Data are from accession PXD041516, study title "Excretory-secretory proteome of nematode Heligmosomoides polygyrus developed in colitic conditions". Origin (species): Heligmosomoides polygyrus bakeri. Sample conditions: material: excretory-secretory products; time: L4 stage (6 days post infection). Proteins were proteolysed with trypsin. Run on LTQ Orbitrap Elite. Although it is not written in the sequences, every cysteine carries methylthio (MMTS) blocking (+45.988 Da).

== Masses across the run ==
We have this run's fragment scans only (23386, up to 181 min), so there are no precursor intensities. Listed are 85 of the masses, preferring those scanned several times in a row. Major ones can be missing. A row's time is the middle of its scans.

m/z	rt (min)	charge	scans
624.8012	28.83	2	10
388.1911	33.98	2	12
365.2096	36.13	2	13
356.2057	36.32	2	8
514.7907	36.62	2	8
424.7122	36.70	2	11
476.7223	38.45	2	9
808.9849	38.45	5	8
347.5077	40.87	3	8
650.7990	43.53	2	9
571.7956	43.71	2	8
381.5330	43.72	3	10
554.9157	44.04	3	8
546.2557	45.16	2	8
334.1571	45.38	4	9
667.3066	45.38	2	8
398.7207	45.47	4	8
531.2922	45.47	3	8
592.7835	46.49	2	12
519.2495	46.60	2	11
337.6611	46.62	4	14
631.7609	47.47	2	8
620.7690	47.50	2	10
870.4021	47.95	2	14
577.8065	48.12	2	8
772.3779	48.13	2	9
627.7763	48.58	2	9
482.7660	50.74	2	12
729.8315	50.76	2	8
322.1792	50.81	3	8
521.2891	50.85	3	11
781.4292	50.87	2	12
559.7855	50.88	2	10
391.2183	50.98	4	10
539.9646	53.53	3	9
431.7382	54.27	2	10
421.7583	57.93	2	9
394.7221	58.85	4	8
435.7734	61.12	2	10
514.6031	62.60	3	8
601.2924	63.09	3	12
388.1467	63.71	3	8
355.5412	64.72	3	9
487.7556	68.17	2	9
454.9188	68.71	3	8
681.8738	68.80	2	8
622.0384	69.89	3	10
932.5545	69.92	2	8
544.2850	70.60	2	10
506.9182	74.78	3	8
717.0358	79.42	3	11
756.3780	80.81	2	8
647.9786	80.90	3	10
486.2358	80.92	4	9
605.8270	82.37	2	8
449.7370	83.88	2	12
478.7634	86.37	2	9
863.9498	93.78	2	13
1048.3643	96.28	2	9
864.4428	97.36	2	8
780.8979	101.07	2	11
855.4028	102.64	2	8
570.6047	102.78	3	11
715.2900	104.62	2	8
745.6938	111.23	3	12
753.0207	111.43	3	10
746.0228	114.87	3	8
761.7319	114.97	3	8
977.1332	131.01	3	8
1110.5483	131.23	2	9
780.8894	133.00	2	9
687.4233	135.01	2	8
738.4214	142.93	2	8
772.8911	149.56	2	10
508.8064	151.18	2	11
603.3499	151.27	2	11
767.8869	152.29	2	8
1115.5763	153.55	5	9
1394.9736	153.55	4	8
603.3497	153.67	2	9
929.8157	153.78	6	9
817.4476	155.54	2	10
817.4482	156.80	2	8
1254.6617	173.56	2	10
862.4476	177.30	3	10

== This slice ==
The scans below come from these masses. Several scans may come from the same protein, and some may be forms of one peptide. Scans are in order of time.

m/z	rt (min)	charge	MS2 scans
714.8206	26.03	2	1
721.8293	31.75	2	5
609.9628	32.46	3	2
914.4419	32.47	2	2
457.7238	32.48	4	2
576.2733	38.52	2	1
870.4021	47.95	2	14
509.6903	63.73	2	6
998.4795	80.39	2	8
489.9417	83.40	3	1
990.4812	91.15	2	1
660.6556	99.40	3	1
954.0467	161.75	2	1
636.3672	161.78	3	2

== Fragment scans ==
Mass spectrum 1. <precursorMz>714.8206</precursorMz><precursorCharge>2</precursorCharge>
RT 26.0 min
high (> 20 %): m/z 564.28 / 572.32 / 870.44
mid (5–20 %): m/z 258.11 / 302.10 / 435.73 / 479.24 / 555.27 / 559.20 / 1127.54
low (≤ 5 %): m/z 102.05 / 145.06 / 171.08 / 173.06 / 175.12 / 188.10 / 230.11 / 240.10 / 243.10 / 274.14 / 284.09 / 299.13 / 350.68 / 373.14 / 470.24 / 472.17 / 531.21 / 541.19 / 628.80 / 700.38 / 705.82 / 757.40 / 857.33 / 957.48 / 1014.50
Fragment annotation: 564.28 y11^2+, 870.44 y8, 572.32 y5, 1127.54 y11, 258.11 internal-P(+15.99)GS, 435.73 y8^2+, 559.20 b6, 555.27 y11-18^2+, 302.10 b3, 479.24 y9^2+, 173.06 b2, 470.24 y9-18^2+, 1014.50 y10, 957.48 y9, 171.08 internal-P(+15.99)G, 102.05 immonium E, 541.19 b6-18, 240.10 internal-P(+15.99)GS-18, 757.40 y7, 299.13 internal-P(+15.99)GQ, 175.12 y1, 857.33 b9, 284.09 b3-18, 700.38 y6, 705.82 precursor-18^2+, 531.21 a6, 145.06 a2, 243.10 internal-EP(+15.99), 628.80 y12^2+, 472.17 b5
Best hit: DGEP(+15.99)GSP(+15.99)GQP(+15.99)GQVR
Estimated probability: 0.75
Alternative assignments: other [0.25]
From: Col_cuticle_N domain-containing protein (HPBE_LOCUS23064, A0A183GK47), if the peptide is right

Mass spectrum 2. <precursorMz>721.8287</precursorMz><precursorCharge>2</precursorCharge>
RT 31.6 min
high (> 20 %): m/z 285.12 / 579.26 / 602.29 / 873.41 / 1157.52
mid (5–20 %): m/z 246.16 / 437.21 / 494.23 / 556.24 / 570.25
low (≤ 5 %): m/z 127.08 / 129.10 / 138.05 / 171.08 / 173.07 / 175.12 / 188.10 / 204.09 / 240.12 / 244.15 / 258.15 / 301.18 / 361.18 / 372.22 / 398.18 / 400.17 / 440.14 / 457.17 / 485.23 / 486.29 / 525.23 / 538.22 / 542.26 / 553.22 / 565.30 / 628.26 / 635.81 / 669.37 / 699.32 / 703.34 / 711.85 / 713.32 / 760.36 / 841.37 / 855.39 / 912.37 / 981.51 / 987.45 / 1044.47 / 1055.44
Fragment annotation: 579.26 y12^2+, 873.41 y9, 285.12 internal-P(+15.99)GN, 1157.52 y12, 602.29 y6, 570.25 b6, 246.16 y2, 437.21 y9^2+, 494.23 y10^2+, 556.24 internal-P(+15.99)GNP(+15.99)GT, 1044.47 y11, 171.08 internal-P(+15.99)G, 760.36 y8, 258.15 a3, 703.34 y7, 542.26 a6, 635.81 y13^2+, 987.45 y10, 175.12 y1, 553.22 b6-17, 485.23 y10-18^2+, 855.39 y9-18, 841.37 b9, 361.18 y3
Best hit: DGIP(+15.99)GNP(+15.99)GTP(+15.99)GADAR
Estimated probability: 0.75
Alternative assignments: other [0.25]
From: Col_cuticle_N domain-containing protein (HPBE_LOCUS23064, A0A183GK47), if the peptide is right

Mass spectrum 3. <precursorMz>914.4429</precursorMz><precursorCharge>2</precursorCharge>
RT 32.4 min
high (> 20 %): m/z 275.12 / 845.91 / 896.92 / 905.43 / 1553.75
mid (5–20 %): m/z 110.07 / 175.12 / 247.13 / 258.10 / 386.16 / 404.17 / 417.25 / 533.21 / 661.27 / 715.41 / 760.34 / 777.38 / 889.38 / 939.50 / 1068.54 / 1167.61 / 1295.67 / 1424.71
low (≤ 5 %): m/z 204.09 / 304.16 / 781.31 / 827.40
Fragment annotation: 845.91 y14^2+, 905.43 precursor-18^2+, 275.12 b2, 1553.75 y13, 1068.54 y9, 1424.71 y12, 939.50 y8, 1167.61 y10, 760.34 b6, 175.12 y1, 1295.67 y11, 404.17 b3, 386.16 b3-18, 889.38 b7, 661.27 b5, 110.07 immonium H, 533.21 b4, 417.25 y3, 777.38 y13^2+, 715.41 y6, 247.13 a2, 304.16 y2
Best hit: HHEEQVESHQAVLER
Estimated probability: 0.99
Alternative assignments: -
From: ATPase inhibitor, mitochondrial (HPBE_LOCUS6337, A0A183FHQ9)

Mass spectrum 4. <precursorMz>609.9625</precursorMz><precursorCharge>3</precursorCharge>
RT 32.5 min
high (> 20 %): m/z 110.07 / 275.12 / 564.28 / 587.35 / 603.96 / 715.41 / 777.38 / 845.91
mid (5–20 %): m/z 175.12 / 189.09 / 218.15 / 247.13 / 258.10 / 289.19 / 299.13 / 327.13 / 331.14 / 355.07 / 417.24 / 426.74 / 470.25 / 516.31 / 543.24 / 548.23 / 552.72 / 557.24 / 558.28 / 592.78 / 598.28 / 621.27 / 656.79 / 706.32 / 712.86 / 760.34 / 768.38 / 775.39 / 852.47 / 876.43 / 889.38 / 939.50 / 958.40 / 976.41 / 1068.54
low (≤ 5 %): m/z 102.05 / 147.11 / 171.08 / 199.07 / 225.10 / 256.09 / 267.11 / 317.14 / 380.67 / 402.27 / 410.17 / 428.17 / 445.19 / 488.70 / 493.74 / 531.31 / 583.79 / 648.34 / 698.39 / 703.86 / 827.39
The same neutral mass as scan 3, at another charge and at about the same time. The peaks in common include that scan's b7, y1, y3, y6, y8, y9, y13^2+ and y14^2+.
Fragment annotation: 564.28 y14^3+, 603.96 precursor-18^3+, 777.38 y13^2+, 110.07 immonium H, 845.91 y14^2+, 587.35 y5, 715.41 y6, 275.12 b2, 470.25 y8^2+, 621.27 b10^2+, 426.74 y7^2+, 768.38 y13-18^2+, 175.12 y1, 939.50 y8, 656.79 b11^2+, 976.41 b8, 712.86 y12^2+, 557.24 b9^2+, 516.31 y4, 889.38 b7, 1068.54 y9, 852.47 y7, 331.14 b5^2+, 417.24 y3, 706.32 b12^2+, 247.13 a2, 760.34 b6, 548.23 b9-18^2+, 958.40 b8-18, 827.39 b14^2+, 267.11 b4^2+, 648.34 y11^2+, 703.86 y12-18^2+, 380.67 b6^2+, 445.19 b7^2+, 225.10 internal-SH, 698.39 y6-17
Best hit: HHEEQVESHQAVLER
Estimated probability: 0.99
Alternative assignments: -
From: ATPase inhibitor, mitochondrial (HPBE_LOCUS6337, A0A183FHQ9)

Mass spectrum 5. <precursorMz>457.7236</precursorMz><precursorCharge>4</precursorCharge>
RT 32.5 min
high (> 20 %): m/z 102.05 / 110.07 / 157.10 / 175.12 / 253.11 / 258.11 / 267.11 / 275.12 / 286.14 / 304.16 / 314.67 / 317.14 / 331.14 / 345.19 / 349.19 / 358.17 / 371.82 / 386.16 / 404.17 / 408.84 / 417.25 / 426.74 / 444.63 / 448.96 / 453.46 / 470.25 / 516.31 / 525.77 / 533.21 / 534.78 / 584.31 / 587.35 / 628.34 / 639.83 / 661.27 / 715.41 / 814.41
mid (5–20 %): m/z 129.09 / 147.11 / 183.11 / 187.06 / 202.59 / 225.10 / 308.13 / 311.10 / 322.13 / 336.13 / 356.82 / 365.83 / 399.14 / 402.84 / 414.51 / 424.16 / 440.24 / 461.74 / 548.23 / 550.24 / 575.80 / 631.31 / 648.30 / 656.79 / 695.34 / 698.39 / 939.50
The same neutral mass as scan 4, at another charge and at about the same time. Shared peaks include that scan's y1, y3, y4, y5, y6, y7^2+, y8 and y8^2+.
Fragment annotation: 275.12 b2, 587.35 y5, 534.78 y9^2+, 584.31 y10^2+, 331.14 b5^2+, 110.07 immonium H, 426.74 y7^2+, 525.77 y9-18^2+, 417.25 y3, 715.41 y6, 470.25 y8^2+, 267.11 b4^2+, 516.31 y4, 533.21 b4, 639.83 y11-17^2+, 661.27 b5, 102.05 immonium E, 175.12 y1, 386.16 b3-18, 258.11 internal-EQ, 404.17 b3, 371.82 b9^3+, 304.16 y2, 225.10 internal-SH, 322.13 b5-18^2+, 202.59 b3^2+, 461.74 y8-17^2+, 939.50 y8, 698.39 y6-17, 656.79 b11^2+, 414.51 b10^3+, 575.80 y10-17^2+, 548.23 b9-18^2+
Best hit: HHEEQVESHQAVLER
Estimated probability: 0.99
Alternative assignments: -
From: ATPase inhibitor, mitochondrial (HPBE_LOCUS6337, A0A183FHQ9)

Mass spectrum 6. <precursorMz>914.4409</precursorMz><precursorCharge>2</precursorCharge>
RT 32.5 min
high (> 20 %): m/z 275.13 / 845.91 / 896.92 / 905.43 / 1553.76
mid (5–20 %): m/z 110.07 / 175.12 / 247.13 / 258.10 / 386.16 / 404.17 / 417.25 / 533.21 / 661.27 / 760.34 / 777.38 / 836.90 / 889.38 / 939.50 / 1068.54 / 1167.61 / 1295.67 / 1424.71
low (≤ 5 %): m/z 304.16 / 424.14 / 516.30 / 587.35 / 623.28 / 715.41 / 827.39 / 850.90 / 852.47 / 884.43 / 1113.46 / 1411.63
The same neutral mass as scan 4, in a different charge state and at about the same time. Shared peaks include that scan's y3, y5, y6, y7, y8, y9, y13^2+ and y14^2+.
Fragment annotation: 845.91 y14^2+, 905.43 precursor-18^2+, 275.13 b2, 1553.76 y13, 1068.54 y9, 1424.71 y12, 939.50 y8, 386.16 b3-18, 404.17 b3, 1167.61 y10, 175.12 y1, 760.34 b6, 777.38 y13^2+, 533.21 b4, 1295.67 y11, 889.38 b7, 110.07 immonium H, 417.25 y3, 661.27 b5, 836.90 y14-18^2+, 247.13 a2, 852.47 y7, 715.41 y6, 587.35 y5, 1411.63 b12, 304.16 y2, 827.39 b14^2+, 1113.46 b9
Best hit: HHEEQVESHQAVLER
Estimated probability: 0.99
Alternative assignments: -
From: ATPase inhibitor, mitochondrial (HPBE_LOCUS6337, A0A183FHQ9)

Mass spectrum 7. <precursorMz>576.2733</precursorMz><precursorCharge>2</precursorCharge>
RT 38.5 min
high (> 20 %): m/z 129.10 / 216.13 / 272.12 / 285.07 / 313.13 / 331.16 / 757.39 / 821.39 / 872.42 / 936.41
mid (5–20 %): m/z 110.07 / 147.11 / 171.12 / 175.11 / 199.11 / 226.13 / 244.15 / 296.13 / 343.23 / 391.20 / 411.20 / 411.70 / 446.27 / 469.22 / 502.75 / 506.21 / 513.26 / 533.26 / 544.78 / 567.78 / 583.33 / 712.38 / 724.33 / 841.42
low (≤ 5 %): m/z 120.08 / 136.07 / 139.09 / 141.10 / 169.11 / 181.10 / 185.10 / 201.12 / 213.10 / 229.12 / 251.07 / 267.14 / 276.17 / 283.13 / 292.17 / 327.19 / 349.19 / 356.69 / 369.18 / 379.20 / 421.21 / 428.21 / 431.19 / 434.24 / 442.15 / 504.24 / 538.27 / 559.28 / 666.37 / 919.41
Fragment annotation: 129.10 y1-18, 821.39 y7, 331.16 b3, 216.13 b2, 936.41 y8, 757.39 y7-64, 872.42 y8-64, 199.11 b2-17, 411.20 y7^2+, 391.20 y3, 724.33 y6, 513.26 y5-64, 147.11 y1, 431.19 internal-DPFA, 120.08 immonium F, 379.20 y7-64^2+, 428.21 b4
Best hit: SKDPFADM(+15.99)PK
Estimated probability: 0.98
Alternative assignments: -
From: eEF-1B gamma (A0A183GLK4)

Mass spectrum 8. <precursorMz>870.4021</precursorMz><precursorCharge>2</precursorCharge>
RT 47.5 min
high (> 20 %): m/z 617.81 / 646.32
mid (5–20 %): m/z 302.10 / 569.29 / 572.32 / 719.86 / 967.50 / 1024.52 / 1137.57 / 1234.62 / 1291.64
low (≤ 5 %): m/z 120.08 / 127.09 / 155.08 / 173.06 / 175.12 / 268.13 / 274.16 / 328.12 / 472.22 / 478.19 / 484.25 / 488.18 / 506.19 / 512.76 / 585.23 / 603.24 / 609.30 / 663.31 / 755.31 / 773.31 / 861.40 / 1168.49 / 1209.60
Fragment annotation: 617.81 y12^2+, 646.32 y13^2+, 1137.57 y11, 572.32 y5, 967.50 y9, 1234.62 y12, 302.10 b3, 719.86 y14^2+, 1291.64 y13, 569.29 y11^2+, 1024.52 y10, 484.25 y9^2+, 773.31 b8, 506.19 b5, 268.13 internal-GPP(+15.99), 175.12 y1, 603.24 b6, 127.09 internal-GP-28, 155.08 internal-GP, 1168.49 b12, 861.40 precursor-18^2+, 488.18 b5-18, 755.31 b8-18, 609.30 y12-17^2+, 585.23 b6-18, 478.19 a5, 120.08 immonium F, 512.76 y10^2+
Best hit: DGEFGPP(+15.99)GPP(+15.99)GQP(+15.99)GQVR
Estimated probability: 0.70
Alternative assignments: other [0.30]
From: a variant or close relative of Col_cuticle_N domain-containing protein (HPBE_LOCUS23064, A0A183GK47), if the peptide is right

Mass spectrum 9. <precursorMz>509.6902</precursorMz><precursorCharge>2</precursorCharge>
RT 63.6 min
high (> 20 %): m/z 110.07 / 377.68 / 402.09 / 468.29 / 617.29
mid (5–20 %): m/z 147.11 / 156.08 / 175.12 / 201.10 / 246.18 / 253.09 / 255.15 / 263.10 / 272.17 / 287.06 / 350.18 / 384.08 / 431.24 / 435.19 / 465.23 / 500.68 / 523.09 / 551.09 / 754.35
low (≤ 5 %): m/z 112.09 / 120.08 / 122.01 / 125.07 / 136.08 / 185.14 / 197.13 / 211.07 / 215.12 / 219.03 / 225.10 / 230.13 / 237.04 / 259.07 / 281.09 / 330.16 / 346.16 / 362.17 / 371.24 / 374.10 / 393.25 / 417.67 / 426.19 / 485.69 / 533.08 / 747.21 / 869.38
Fragment annotation: 468.29 y4, 617.29 y5, 402.09 b3, 377.68 y6^2+, 110.07 immonium H, 287.06 internal-HC, 384.08 b3-18, 272.17 y2, 255.15 y2-17, 500.68 precursor-18^2+, 435.19 y7^2+, 551.09 b4, 175.12 y1, 523.09 a4, 754.35 y6, 253.09 internal-DH, 374.10 a3, 259.07 internal-HC-28, 747.21 b6, 371.24 y3, 533.08 b4-18, 237.04 a2, 122.01 a1, 426.19 y7-18^2+, 112.09 immonium R-17, 869.38 y7, 225.10 internal-DH-28, 197.13 internal-PV
Best hit: CDHCPVPR
Estimated probability: 0.99
Alternative assignments: -
From: Col_cuticle_N domain-containing protein (HPBE_LOCUS23064, A0A183GK47)

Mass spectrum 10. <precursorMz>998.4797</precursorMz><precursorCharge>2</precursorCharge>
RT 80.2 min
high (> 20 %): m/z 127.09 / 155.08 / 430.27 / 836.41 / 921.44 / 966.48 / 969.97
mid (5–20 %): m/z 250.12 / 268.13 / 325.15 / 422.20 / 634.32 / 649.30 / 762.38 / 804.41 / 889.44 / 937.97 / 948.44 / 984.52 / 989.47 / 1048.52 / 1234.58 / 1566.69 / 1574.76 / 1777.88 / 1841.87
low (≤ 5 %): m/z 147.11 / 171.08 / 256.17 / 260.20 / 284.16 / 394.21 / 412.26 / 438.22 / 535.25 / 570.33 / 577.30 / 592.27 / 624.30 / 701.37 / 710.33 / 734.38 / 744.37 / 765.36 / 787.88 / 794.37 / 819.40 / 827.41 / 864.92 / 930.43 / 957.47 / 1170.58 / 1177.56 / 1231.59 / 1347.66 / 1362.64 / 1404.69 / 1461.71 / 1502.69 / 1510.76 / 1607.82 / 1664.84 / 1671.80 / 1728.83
Fragment annotation: 966.48 precursor-64^2+, 836.41 y17^2+, 127.09 a2, 430.27 y4, 155.08 b2, 921.44 y19^2+, 969.97 y20^2+, 1048.52 y10, 948.44 b11, 804.41 y17-64^2+, 1841.87 y19, 422.20 b5, 325.15 b4, 989.47 precursor-18^2+, 762.38 b9, 889.44 y19-64^2+, 937.97 y20-64^2+, 1234.58 y12, 268.13 b3, 634.32 y6, 1574.76 y16, 984.52 y10-64, 1566.69 b17, 250.12 b3-18, 649.30 b8, 1777.88 y19-64, 1362.64 b15, 1728.83 y18, 592.27 b7, 765.36 y7, 1231.59 b14, 1671.80 y17, 171.08 internal-P(+15.99)G, 147.11 y1, 930.43 b11-18, 819.40 b10, 1170.58 y12-64, 535.25 b6, 1510.76 y16-64, 284.16 internal-P(+15.99)GL, 1347.66 y13, 1502.69 b17-64, 260.20 y2, 1404.69 y14, 1177.56 y11, 787.88 y16^2+, 577.30 y5, 570.33 y6-64, 744.37 b9-18, 864.92 y18^2+, 1664.84 y18-64, 1461.71 y15, 412.26 y4-18, 827.41 y17-18^2+, 701.37 y7-64, 1607.82 y17-64, 394.21 a5, 734.38 a9
Best hit: GPP(+15.99)GPP(+15.99)GGLGEP(+15.99)GLMGM(+15.99)P(+15.99)GLK
Estimated probability: 0.75
Alternative assignments: other [0.25]
From: a variant or close relative of Col_cuticle_N domain-containing protein (HPBE_LOCUS23064, A0A183GK47), if the peptide is right

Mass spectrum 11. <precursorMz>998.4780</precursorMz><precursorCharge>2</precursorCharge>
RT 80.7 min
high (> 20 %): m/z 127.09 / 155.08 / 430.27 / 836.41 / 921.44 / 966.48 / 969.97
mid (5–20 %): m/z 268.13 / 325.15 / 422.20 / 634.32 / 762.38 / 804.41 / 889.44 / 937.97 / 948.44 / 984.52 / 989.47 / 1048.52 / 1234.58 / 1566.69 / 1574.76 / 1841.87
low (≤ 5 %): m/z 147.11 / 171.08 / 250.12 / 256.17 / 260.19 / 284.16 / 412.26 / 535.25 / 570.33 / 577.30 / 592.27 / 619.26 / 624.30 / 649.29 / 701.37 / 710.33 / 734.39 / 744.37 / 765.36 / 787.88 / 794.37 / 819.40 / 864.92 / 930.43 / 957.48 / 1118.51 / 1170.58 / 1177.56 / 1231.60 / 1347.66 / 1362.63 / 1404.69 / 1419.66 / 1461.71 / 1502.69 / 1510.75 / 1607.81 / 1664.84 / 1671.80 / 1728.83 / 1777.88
Fragment annotation: 966.48 precursor-64^2+, 836.41 y17^2+, 127.09 a2, 430.27 y4, 921.44 y19^2+, 155.08 b2, 969.97 y20^2+, 1048.52 y10, 948.44 b11, 804.41 y17-64^2+, 1841.87 y19, 989.47 precursor-18^2+, 422.20 b5, 325.15 b4, 937.97 y20-64^2+, 762.38 b9, 1234.58 y12, 889.44 y19-64^2+, 268.13 b3, 634.32 y6, 984.52 y10-64, 1574.76 y16, 1566.69 b17, 649.29 b8, 1777.88 y19-64, 250.12 b3-18, 1362.63 b15, 592.27 b7, 1728.83 y18, 765.36 y7, 1231.60 b14, 1671.80 y17, 171.08 internal-P(+15.99)G, 930.43 b11-18, 147.11 y1, 819.40 b10, 535.25 b6, 1510.75 y16-64, 1170.58 y12-64, 1404.69 y14, 1347.66 y13, 284.16 internal-P(+15.99)GL, 1461.71 y15, 1502.69 b17-64, 570.33 y6-64, 1419.66 b16, 260.19 y2, 1177.56 y11, 744.37 b9-18, 577.30 y5, 1664.84 y18-64, 787.88 y16^2+, 701.37 y7-64, 412.26 y4-18, 619.26 internal-P(+15.99)GLMGM(+15.99), 864.92 y18^2+, 1607.81 y17-64, 734.39 a9, 1118.51 b13
Best hit: GPP(+15.99)GPP(+15.99)GGLGEP(+15.99)GLMGM(+15.99)P(+15.99)GLK
Estimated probability: 0.75
Alternative assignments: other [0.25]
From: a variant or close relative of Col_cuticle_N domain-containing protein (HPBE_LOCUS23064, A0A183GK47), if the peptide is right

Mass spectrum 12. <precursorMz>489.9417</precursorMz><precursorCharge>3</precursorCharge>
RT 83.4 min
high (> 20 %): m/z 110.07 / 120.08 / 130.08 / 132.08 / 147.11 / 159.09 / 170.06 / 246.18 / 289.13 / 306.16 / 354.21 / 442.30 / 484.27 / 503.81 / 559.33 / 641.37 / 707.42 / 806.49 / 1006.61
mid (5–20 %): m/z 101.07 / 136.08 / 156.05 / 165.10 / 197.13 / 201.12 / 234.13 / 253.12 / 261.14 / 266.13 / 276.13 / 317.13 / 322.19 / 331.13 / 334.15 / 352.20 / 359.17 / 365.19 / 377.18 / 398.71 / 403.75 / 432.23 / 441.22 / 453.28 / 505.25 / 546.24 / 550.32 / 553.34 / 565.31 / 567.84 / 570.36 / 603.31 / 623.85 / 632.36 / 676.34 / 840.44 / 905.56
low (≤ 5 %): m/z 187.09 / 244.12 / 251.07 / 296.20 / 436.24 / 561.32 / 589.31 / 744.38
Fragment annotation: 159.09 immonium W, 484.27 precursor-17^3+, 559.33 y10-17^2+, 641.37 y11^2+, 442.30 y4, 147.11 y1, 306.16 a2, 120.08 immonium F, 707.42 y6, 503.81 y9^2+, 246.18 y2, 110.07 immonium H, 806.49 y7, 354.21 y6^2+, 1006.61 y9, 276.13 internal-FQ, 505.25 b8-17^2+, 567.84 y10^2+, 403.75 y7^2+, 570.36 y5, 553.34 y5-17, 905.56 y8, 334.15 b2, 266.13 internal-HQ, 603.31 b10-17^2+, 377.18 internal-FQT, 453.28 y8^2+, 632.36 y11-18^2+, 546.24 b4-17, 441.22 b7-17^2+, 201.12 internal-TV, 359.17 internal-FQT-18, 197.13 internal-PV, 365.19 internal-VHQ, 744.38 b6-17, 296.20 internal-PVV
Best hit: WFQTVVHQPVVK
Estimated probability: 0.99
Alternative assignments: -
From: eEF-1B gamma (A0A183GLK4)

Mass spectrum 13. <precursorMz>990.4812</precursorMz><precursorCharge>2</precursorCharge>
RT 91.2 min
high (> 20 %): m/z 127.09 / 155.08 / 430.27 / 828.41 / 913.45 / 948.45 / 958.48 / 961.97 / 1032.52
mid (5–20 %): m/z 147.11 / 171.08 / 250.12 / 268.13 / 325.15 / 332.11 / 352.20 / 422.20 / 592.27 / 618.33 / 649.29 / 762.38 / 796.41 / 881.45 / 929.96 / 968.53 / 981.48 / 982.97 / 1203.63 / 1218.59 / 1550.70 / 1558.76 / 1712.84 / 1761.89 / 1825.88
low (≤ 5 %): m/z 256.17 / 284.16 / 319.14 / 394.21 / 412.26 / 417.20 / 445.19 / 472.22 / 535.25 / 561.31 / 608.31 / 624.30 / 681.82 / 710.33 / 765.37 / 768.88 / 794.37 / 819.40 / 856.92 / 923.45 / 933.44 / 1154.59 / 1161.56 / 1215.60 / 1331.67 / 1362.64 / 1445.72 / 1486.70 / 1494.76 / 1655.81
Fragment annotation: 958.48 precursor-64^2+, 828.41 y17^2+, 430.27 y4, 127.09 a2, 155.08 b2, 948.45 b11, 1032.52 y10, 913.45 y19^2+, 961.97 y20^2+, 796.41 y17-64^2+, 1825.88 y19, 325.15 b4, 981.48 precursor-18^2+, 422.20 b5, 1550.70 b17, 762.38 b9, 268.13 b3, 968.53 y10-64, 618.33 y6, 1218.59 y12, 881.45 y19-64^2+, 1558.76 y16, 250.12 b3-18, 649.29 b8, 1761.89 y19-64, 1712.84 y18, 147.11 y1, 592.27 b7, 171.08 internal-P(+15.99)G, 1655.81 y17, 819.40 b10, 765.37 y7, 1215.60 b14, 284.16 internal-P(+15.99)GL, 535.25 b6, 1362.64 b15, 1486.70 b17-64, 1494.76 y16-64, 856.92 y18^2+, 1331.67 y13, 1154.59 y12-64, 561.31 y5, 472.22 internal-PGLM(+15.99)G, 1445.72 y15, 394.21 a5, 412.26 y4-18, 1161.56 y11
Best hit: GPP(+15.99)GPP(+15.99)GGLGEPGLM(+15.99)GMP(+15.99)GLK
Estimated probability: 0.75
Alternative assignments: other [0.25]
From: a variant or close relative of Col_cuticle_N domain-containing protein (HPBE_LOCUS23064, A0A183GK47), if the peptide is right

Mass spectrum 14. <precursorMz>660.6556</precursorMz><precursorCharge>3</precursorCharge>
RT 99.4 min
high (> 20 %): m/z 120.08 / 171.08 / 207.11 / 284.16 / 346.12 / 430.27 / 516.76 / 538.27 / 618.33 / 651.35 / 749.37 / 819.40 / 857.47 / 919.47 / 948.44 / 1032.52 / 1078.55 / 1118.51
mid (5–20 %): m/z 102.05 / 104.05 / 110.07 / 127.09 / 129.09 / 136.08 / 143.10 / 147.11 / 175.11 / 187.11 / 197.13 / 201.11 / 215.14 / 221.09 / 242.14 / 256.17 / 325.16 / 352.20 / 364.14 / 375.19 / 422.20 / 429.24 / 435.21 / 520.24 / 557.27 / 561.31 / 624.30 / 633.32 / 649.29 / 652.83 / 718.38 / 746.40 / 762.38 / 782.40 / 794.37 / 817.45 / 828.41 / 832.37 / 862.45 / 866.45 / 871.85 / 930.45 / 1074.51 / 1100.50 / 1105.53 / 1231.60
Fragment annotation: 516.76 y10^2+, 749.37 y7, 618.33 y6, 948.44 b11, 430.27 y4, 1118.51 b13, 1032.52 y10, 284.16 internal-P(+15.99)GL, 919.47 y9, 819.40 b10, 762.38 b9, 1231.60 b14, 104.05 immonium M, 649.29 b8, 862.45 y8, 147.11 y1, 422.20 b5, 127.09 a2, 561.31 y5, 375.19 y7^2+, 828.41 y17^2+, 1100.50 b13-18
Best hit: GPP(+15.99)GPP(+15.99)GGLGEP(+15.99)GLMGMP(+15.99)GLK
Estimated probability: 0.65
Alternative assignments: other [0.35]
From: a variant or close relative of Col_cuticle_N domain-containing protein (HPBE_LOCUS23064, A0A183GK47), if the peptide is right

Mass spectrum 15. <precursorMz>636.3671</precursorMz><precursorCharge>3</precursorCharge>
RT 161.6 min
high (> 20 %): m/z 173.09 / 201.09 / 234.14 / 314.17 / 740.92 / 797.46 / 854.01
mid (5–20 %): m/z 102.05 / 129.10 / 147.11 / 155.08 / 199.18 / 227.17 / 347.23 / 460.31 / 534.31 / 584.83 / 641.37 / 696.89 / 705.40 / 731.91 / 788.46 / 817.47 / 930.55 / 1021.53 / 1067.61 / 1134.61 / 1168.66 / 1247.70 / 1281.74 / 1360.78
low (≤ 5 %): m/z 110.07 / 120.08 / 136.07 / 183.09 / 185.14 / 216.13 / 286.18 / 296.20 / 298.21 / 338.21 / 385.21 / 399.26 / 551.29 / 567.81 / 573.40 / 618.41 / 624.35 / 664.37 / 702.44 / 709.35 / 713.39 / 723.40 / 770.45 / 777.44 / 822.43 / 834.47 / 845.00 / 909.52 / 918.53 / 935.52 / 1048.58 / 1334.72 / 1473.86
Fragment annotation: 740.92 y13^2+, 201.09 b2, 797.46 y14^2+, 854.01 y15^2+, 173.09 a2, 314.17 b3, 234.14 y2, 705.40 y12^2+, 696.89 y12-17^2+, 1067.61 y9, 1168.66 y10, 641.37 y11^2+, 347.23 y3, 930.55 y8, 584.83 y10^2+, 227.17 internal-LL, 534.31 y9^2+, 817.47 y7, 460.31 y4, 147.11 y1, 1281.74 y11, 102.05 immonium E, 731.91 y13-18^2+, 788.46 y14-18^2+, 845.00 y15-18^2+, 918.53 y16^2+, 110.07 immonium H, 702.44 y6, 909.52 y16-18^2+, 286.18 a3, 573.40 y5, 298.21 internal-LLA
Best hit: AELLAQLTHLDEILLSK
Estimated probability: 0.99
Alternative assignments: -
From: eEF-1B gamma (A0A183GLK4)

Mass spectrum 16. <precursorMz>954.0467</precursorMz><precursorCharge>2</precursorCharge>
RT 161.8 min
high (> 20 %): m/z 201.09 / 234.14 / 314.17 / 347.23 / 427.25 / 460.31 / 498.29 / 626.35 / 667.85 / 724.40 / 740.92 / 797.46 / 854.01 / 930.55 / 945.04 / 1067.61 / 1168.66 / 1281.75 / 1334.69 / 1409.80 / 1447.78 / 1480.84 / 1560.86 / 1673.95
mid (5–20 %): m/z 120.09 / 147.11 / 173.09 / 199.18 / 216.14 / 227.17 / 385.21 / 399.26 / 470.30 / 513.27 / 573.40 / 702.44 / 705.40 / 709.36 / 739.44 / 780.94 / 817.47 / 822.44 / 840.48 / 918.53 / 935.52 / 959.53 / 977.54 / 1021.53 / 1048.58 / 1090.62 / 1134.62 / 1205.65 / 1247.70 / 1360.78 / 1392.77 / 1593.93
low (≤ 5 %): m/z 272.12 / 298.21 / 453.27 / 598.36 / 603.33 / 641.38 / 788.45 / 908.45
Same neutral mass as scan 15, at another charge and at about the same time. Shared peaks include that scan's y10, y11, y11^2+, y12^2+, y13^2+, y14^2+, y15^2+ and y16^2+.
Fragment annotation: 314.17 b3, 234.14 y2, 1168.66 y10, 347.23 y3, 1334.69 b12, 945.04 precursor-18^2+, 1480.84 y13, 1447.78 b13, 1281.75 y11, 667.85 b12^2+, 1067.61 y9, 797.46 y14^2+, 854.01 y15^2+, 1409.80 y12, 1560.86 b14, 201.09 b2, 740.92 y13^2+, 427.25 b4, 460.31 y4, 626.35 b6, 498.29 b5, 930.55 y8, 1673.95 b15, 724.40 b13^2+, 817.47 y7, 147.11 y1, 739.44 b7, 1205.65 b11, 705.40 y12^2+, 399.26 a4, 1090.62 b10, 702.44 y6, 1392.77 y12-17, 470.30 a5, 573.40 y5, 977.54 b9, 780.94 b14^2+, 840.48 b8, 1593.93 y14, 918.53 y16^2+, 959.53 b9-18, 173.09 a2, 641.38 y11^2+, 603.33 b11^2+, 788.45 y14-18^2+, 298.21 internal-LLA, 598.36 a6
Best hit: AELLAQLTHLDEILLSK
Estimated probability: 0.99
Alternative assignments: -
From: eEF-1B gamma (A0A183GLK4)

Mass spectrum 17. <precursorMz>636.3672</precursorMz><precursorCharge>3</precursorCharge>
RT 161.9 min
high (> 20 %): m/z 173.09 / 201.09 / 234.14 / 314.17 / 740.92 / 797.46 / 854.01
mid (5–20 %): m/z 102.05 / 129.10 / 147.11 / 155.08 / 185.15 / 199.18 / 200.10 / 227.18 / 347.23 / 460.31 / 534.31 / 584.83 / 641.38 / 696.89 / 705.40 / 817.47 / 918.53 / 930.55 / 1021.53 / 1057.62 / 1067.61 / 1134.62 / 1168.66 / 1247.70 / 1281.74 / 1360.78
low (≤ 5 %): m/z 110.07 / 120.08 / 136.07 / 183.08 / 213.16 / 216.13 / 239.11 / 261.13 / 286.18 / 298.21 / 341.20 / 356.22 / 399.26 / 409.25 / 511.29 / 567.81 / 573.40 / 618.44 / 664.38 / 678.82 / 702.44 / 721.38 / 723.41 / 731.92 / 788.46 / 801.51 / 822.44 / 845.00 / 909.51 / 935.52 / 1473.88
The same precursor as scan 15 and at about the same time. The peaks in common include that scan's y10^2+, y11, y11^2+, y12^2+, y13^2+, y14^2+, y15^2+ and y16^2+.
Fragment annotation: 740.92 y13^2+, 201.09 b2, 797.46 y14^2+, 854.01 y15^2+, 173.09 a2, 314.17 b3, 234.14 y2, 696.89 y12-17^2+, 705.40 y12^2+, 1168.66 y10, 1067.61 y9, 641.38 y11^2+, 347.23 y3, 930.55 y8, 584.83 y10^2+, 227.18 internal-LL, 200.10 internal-AQ, 534.31 y9^2+, 102.05 immonium E, 147.11 y1, 1281.74 y11, 817.47 y7, 460.31 y4, 918.53 y16^2+, 731.92 y13-18^2+, 788.46 y14-18^2+, 845.00 y15-18^2+, 286.18 a3, 702.44 y6, 573.40 y5, 298.21 internal-LLA, 356.22 internal-ELL, 409.25 b4-18, 239.11 internal-TH
Best hit: AELLAQLTHLDEILLSK
Estimated probability: 0.99
Alternative assignments: -
From: eEF-1B gamma (A0A183GLK4)

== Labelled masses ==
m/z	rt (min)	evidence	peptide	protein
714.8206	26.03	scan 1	DGEP(+15.99)GSP(+15.99)GQP(+15.99)GQVR (uncertain)	Col_cuticle_N domain-containing protein (A0A183GK47), if the peptide is right
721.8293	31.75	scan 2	DGIP(+15.99)GNP(+15.99)GTP(+15.99)GADAR (uncertain)	Col_cuticle_N domain-containing protein (A0A183GK47), if the peptide is right
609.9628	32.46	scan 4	HHEEQVESHQAVLER	ATPase inhibitor, mitochondrial (A0A183FHQ9)
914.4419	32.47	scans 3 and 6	HHEEQVESHQAVLER	ATPase inhibitor, mitochondrial (A0A183FHQ9)
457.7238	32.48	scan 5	HHEEQVESHQAVLER	ATPase inhibitor, mitochondrial (A0A183FHQ9)
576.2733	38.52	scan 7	SKDPFADM(+15.99)PK	eEF-1B gamma (A0A183GLK4)
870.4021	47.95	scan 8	DGEFGPP(+15.99)GPP(+15.99)GQP(+15.99)GQVR (uncertain)	a variant or close relative of Col_cuticle_N domain-containing protein (A0A183GK47), if the peptide is right
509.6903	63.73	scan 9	CDHCPVPR	Col_cuticle_N domain-containing protein (A0A183GK47)
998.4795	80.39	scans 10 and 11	GPP(+15.99)GPP(+15.99)GGLGEP(+15.99)GLMGM(+15.99)P(+15.99)GLK (uncertain)	a variant or close relative of Col_cuticle_N domain-containing protein (A0A183GK47), if the peptide is right
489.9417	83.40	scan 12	WFQTVVHQPVVK	eEF-1B gamma (A0A183GLK4)
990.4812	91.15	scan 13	GPP(+15.99)GPP(+15.99)GGLGEPGLM(+15.99)GMP(+15.99)GLK (uncertain)	a variant or close relative of Col_cuticle_N domain-containing protein (A0A183GK47), if the peptide is right
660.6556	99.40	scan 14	GPP(+15.99)GPP(+15.99)GGLGEP(+15.99)GLMGMP(+15.99)GLK (uncertain)	a variant or close relative of Col_cuticle_N domain-containing protein (A0A183GK47), if the peptide is right
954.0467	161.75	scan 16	AELLAQLTHLDEILLSK	eEF-1B gamma (A0A183GLK4)
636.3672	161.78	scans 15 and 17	AELLAQLTHLDEILLSK	eEF-1B gamma (A0A183GLK4)

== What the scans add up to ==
- Scans 7, 12, 15, 16 and 17: 3 peptides of eEF-1B gamma (A0A183GLK4). These scans cover residues 74-90, 131-142 and 200-209 of its 359 residues.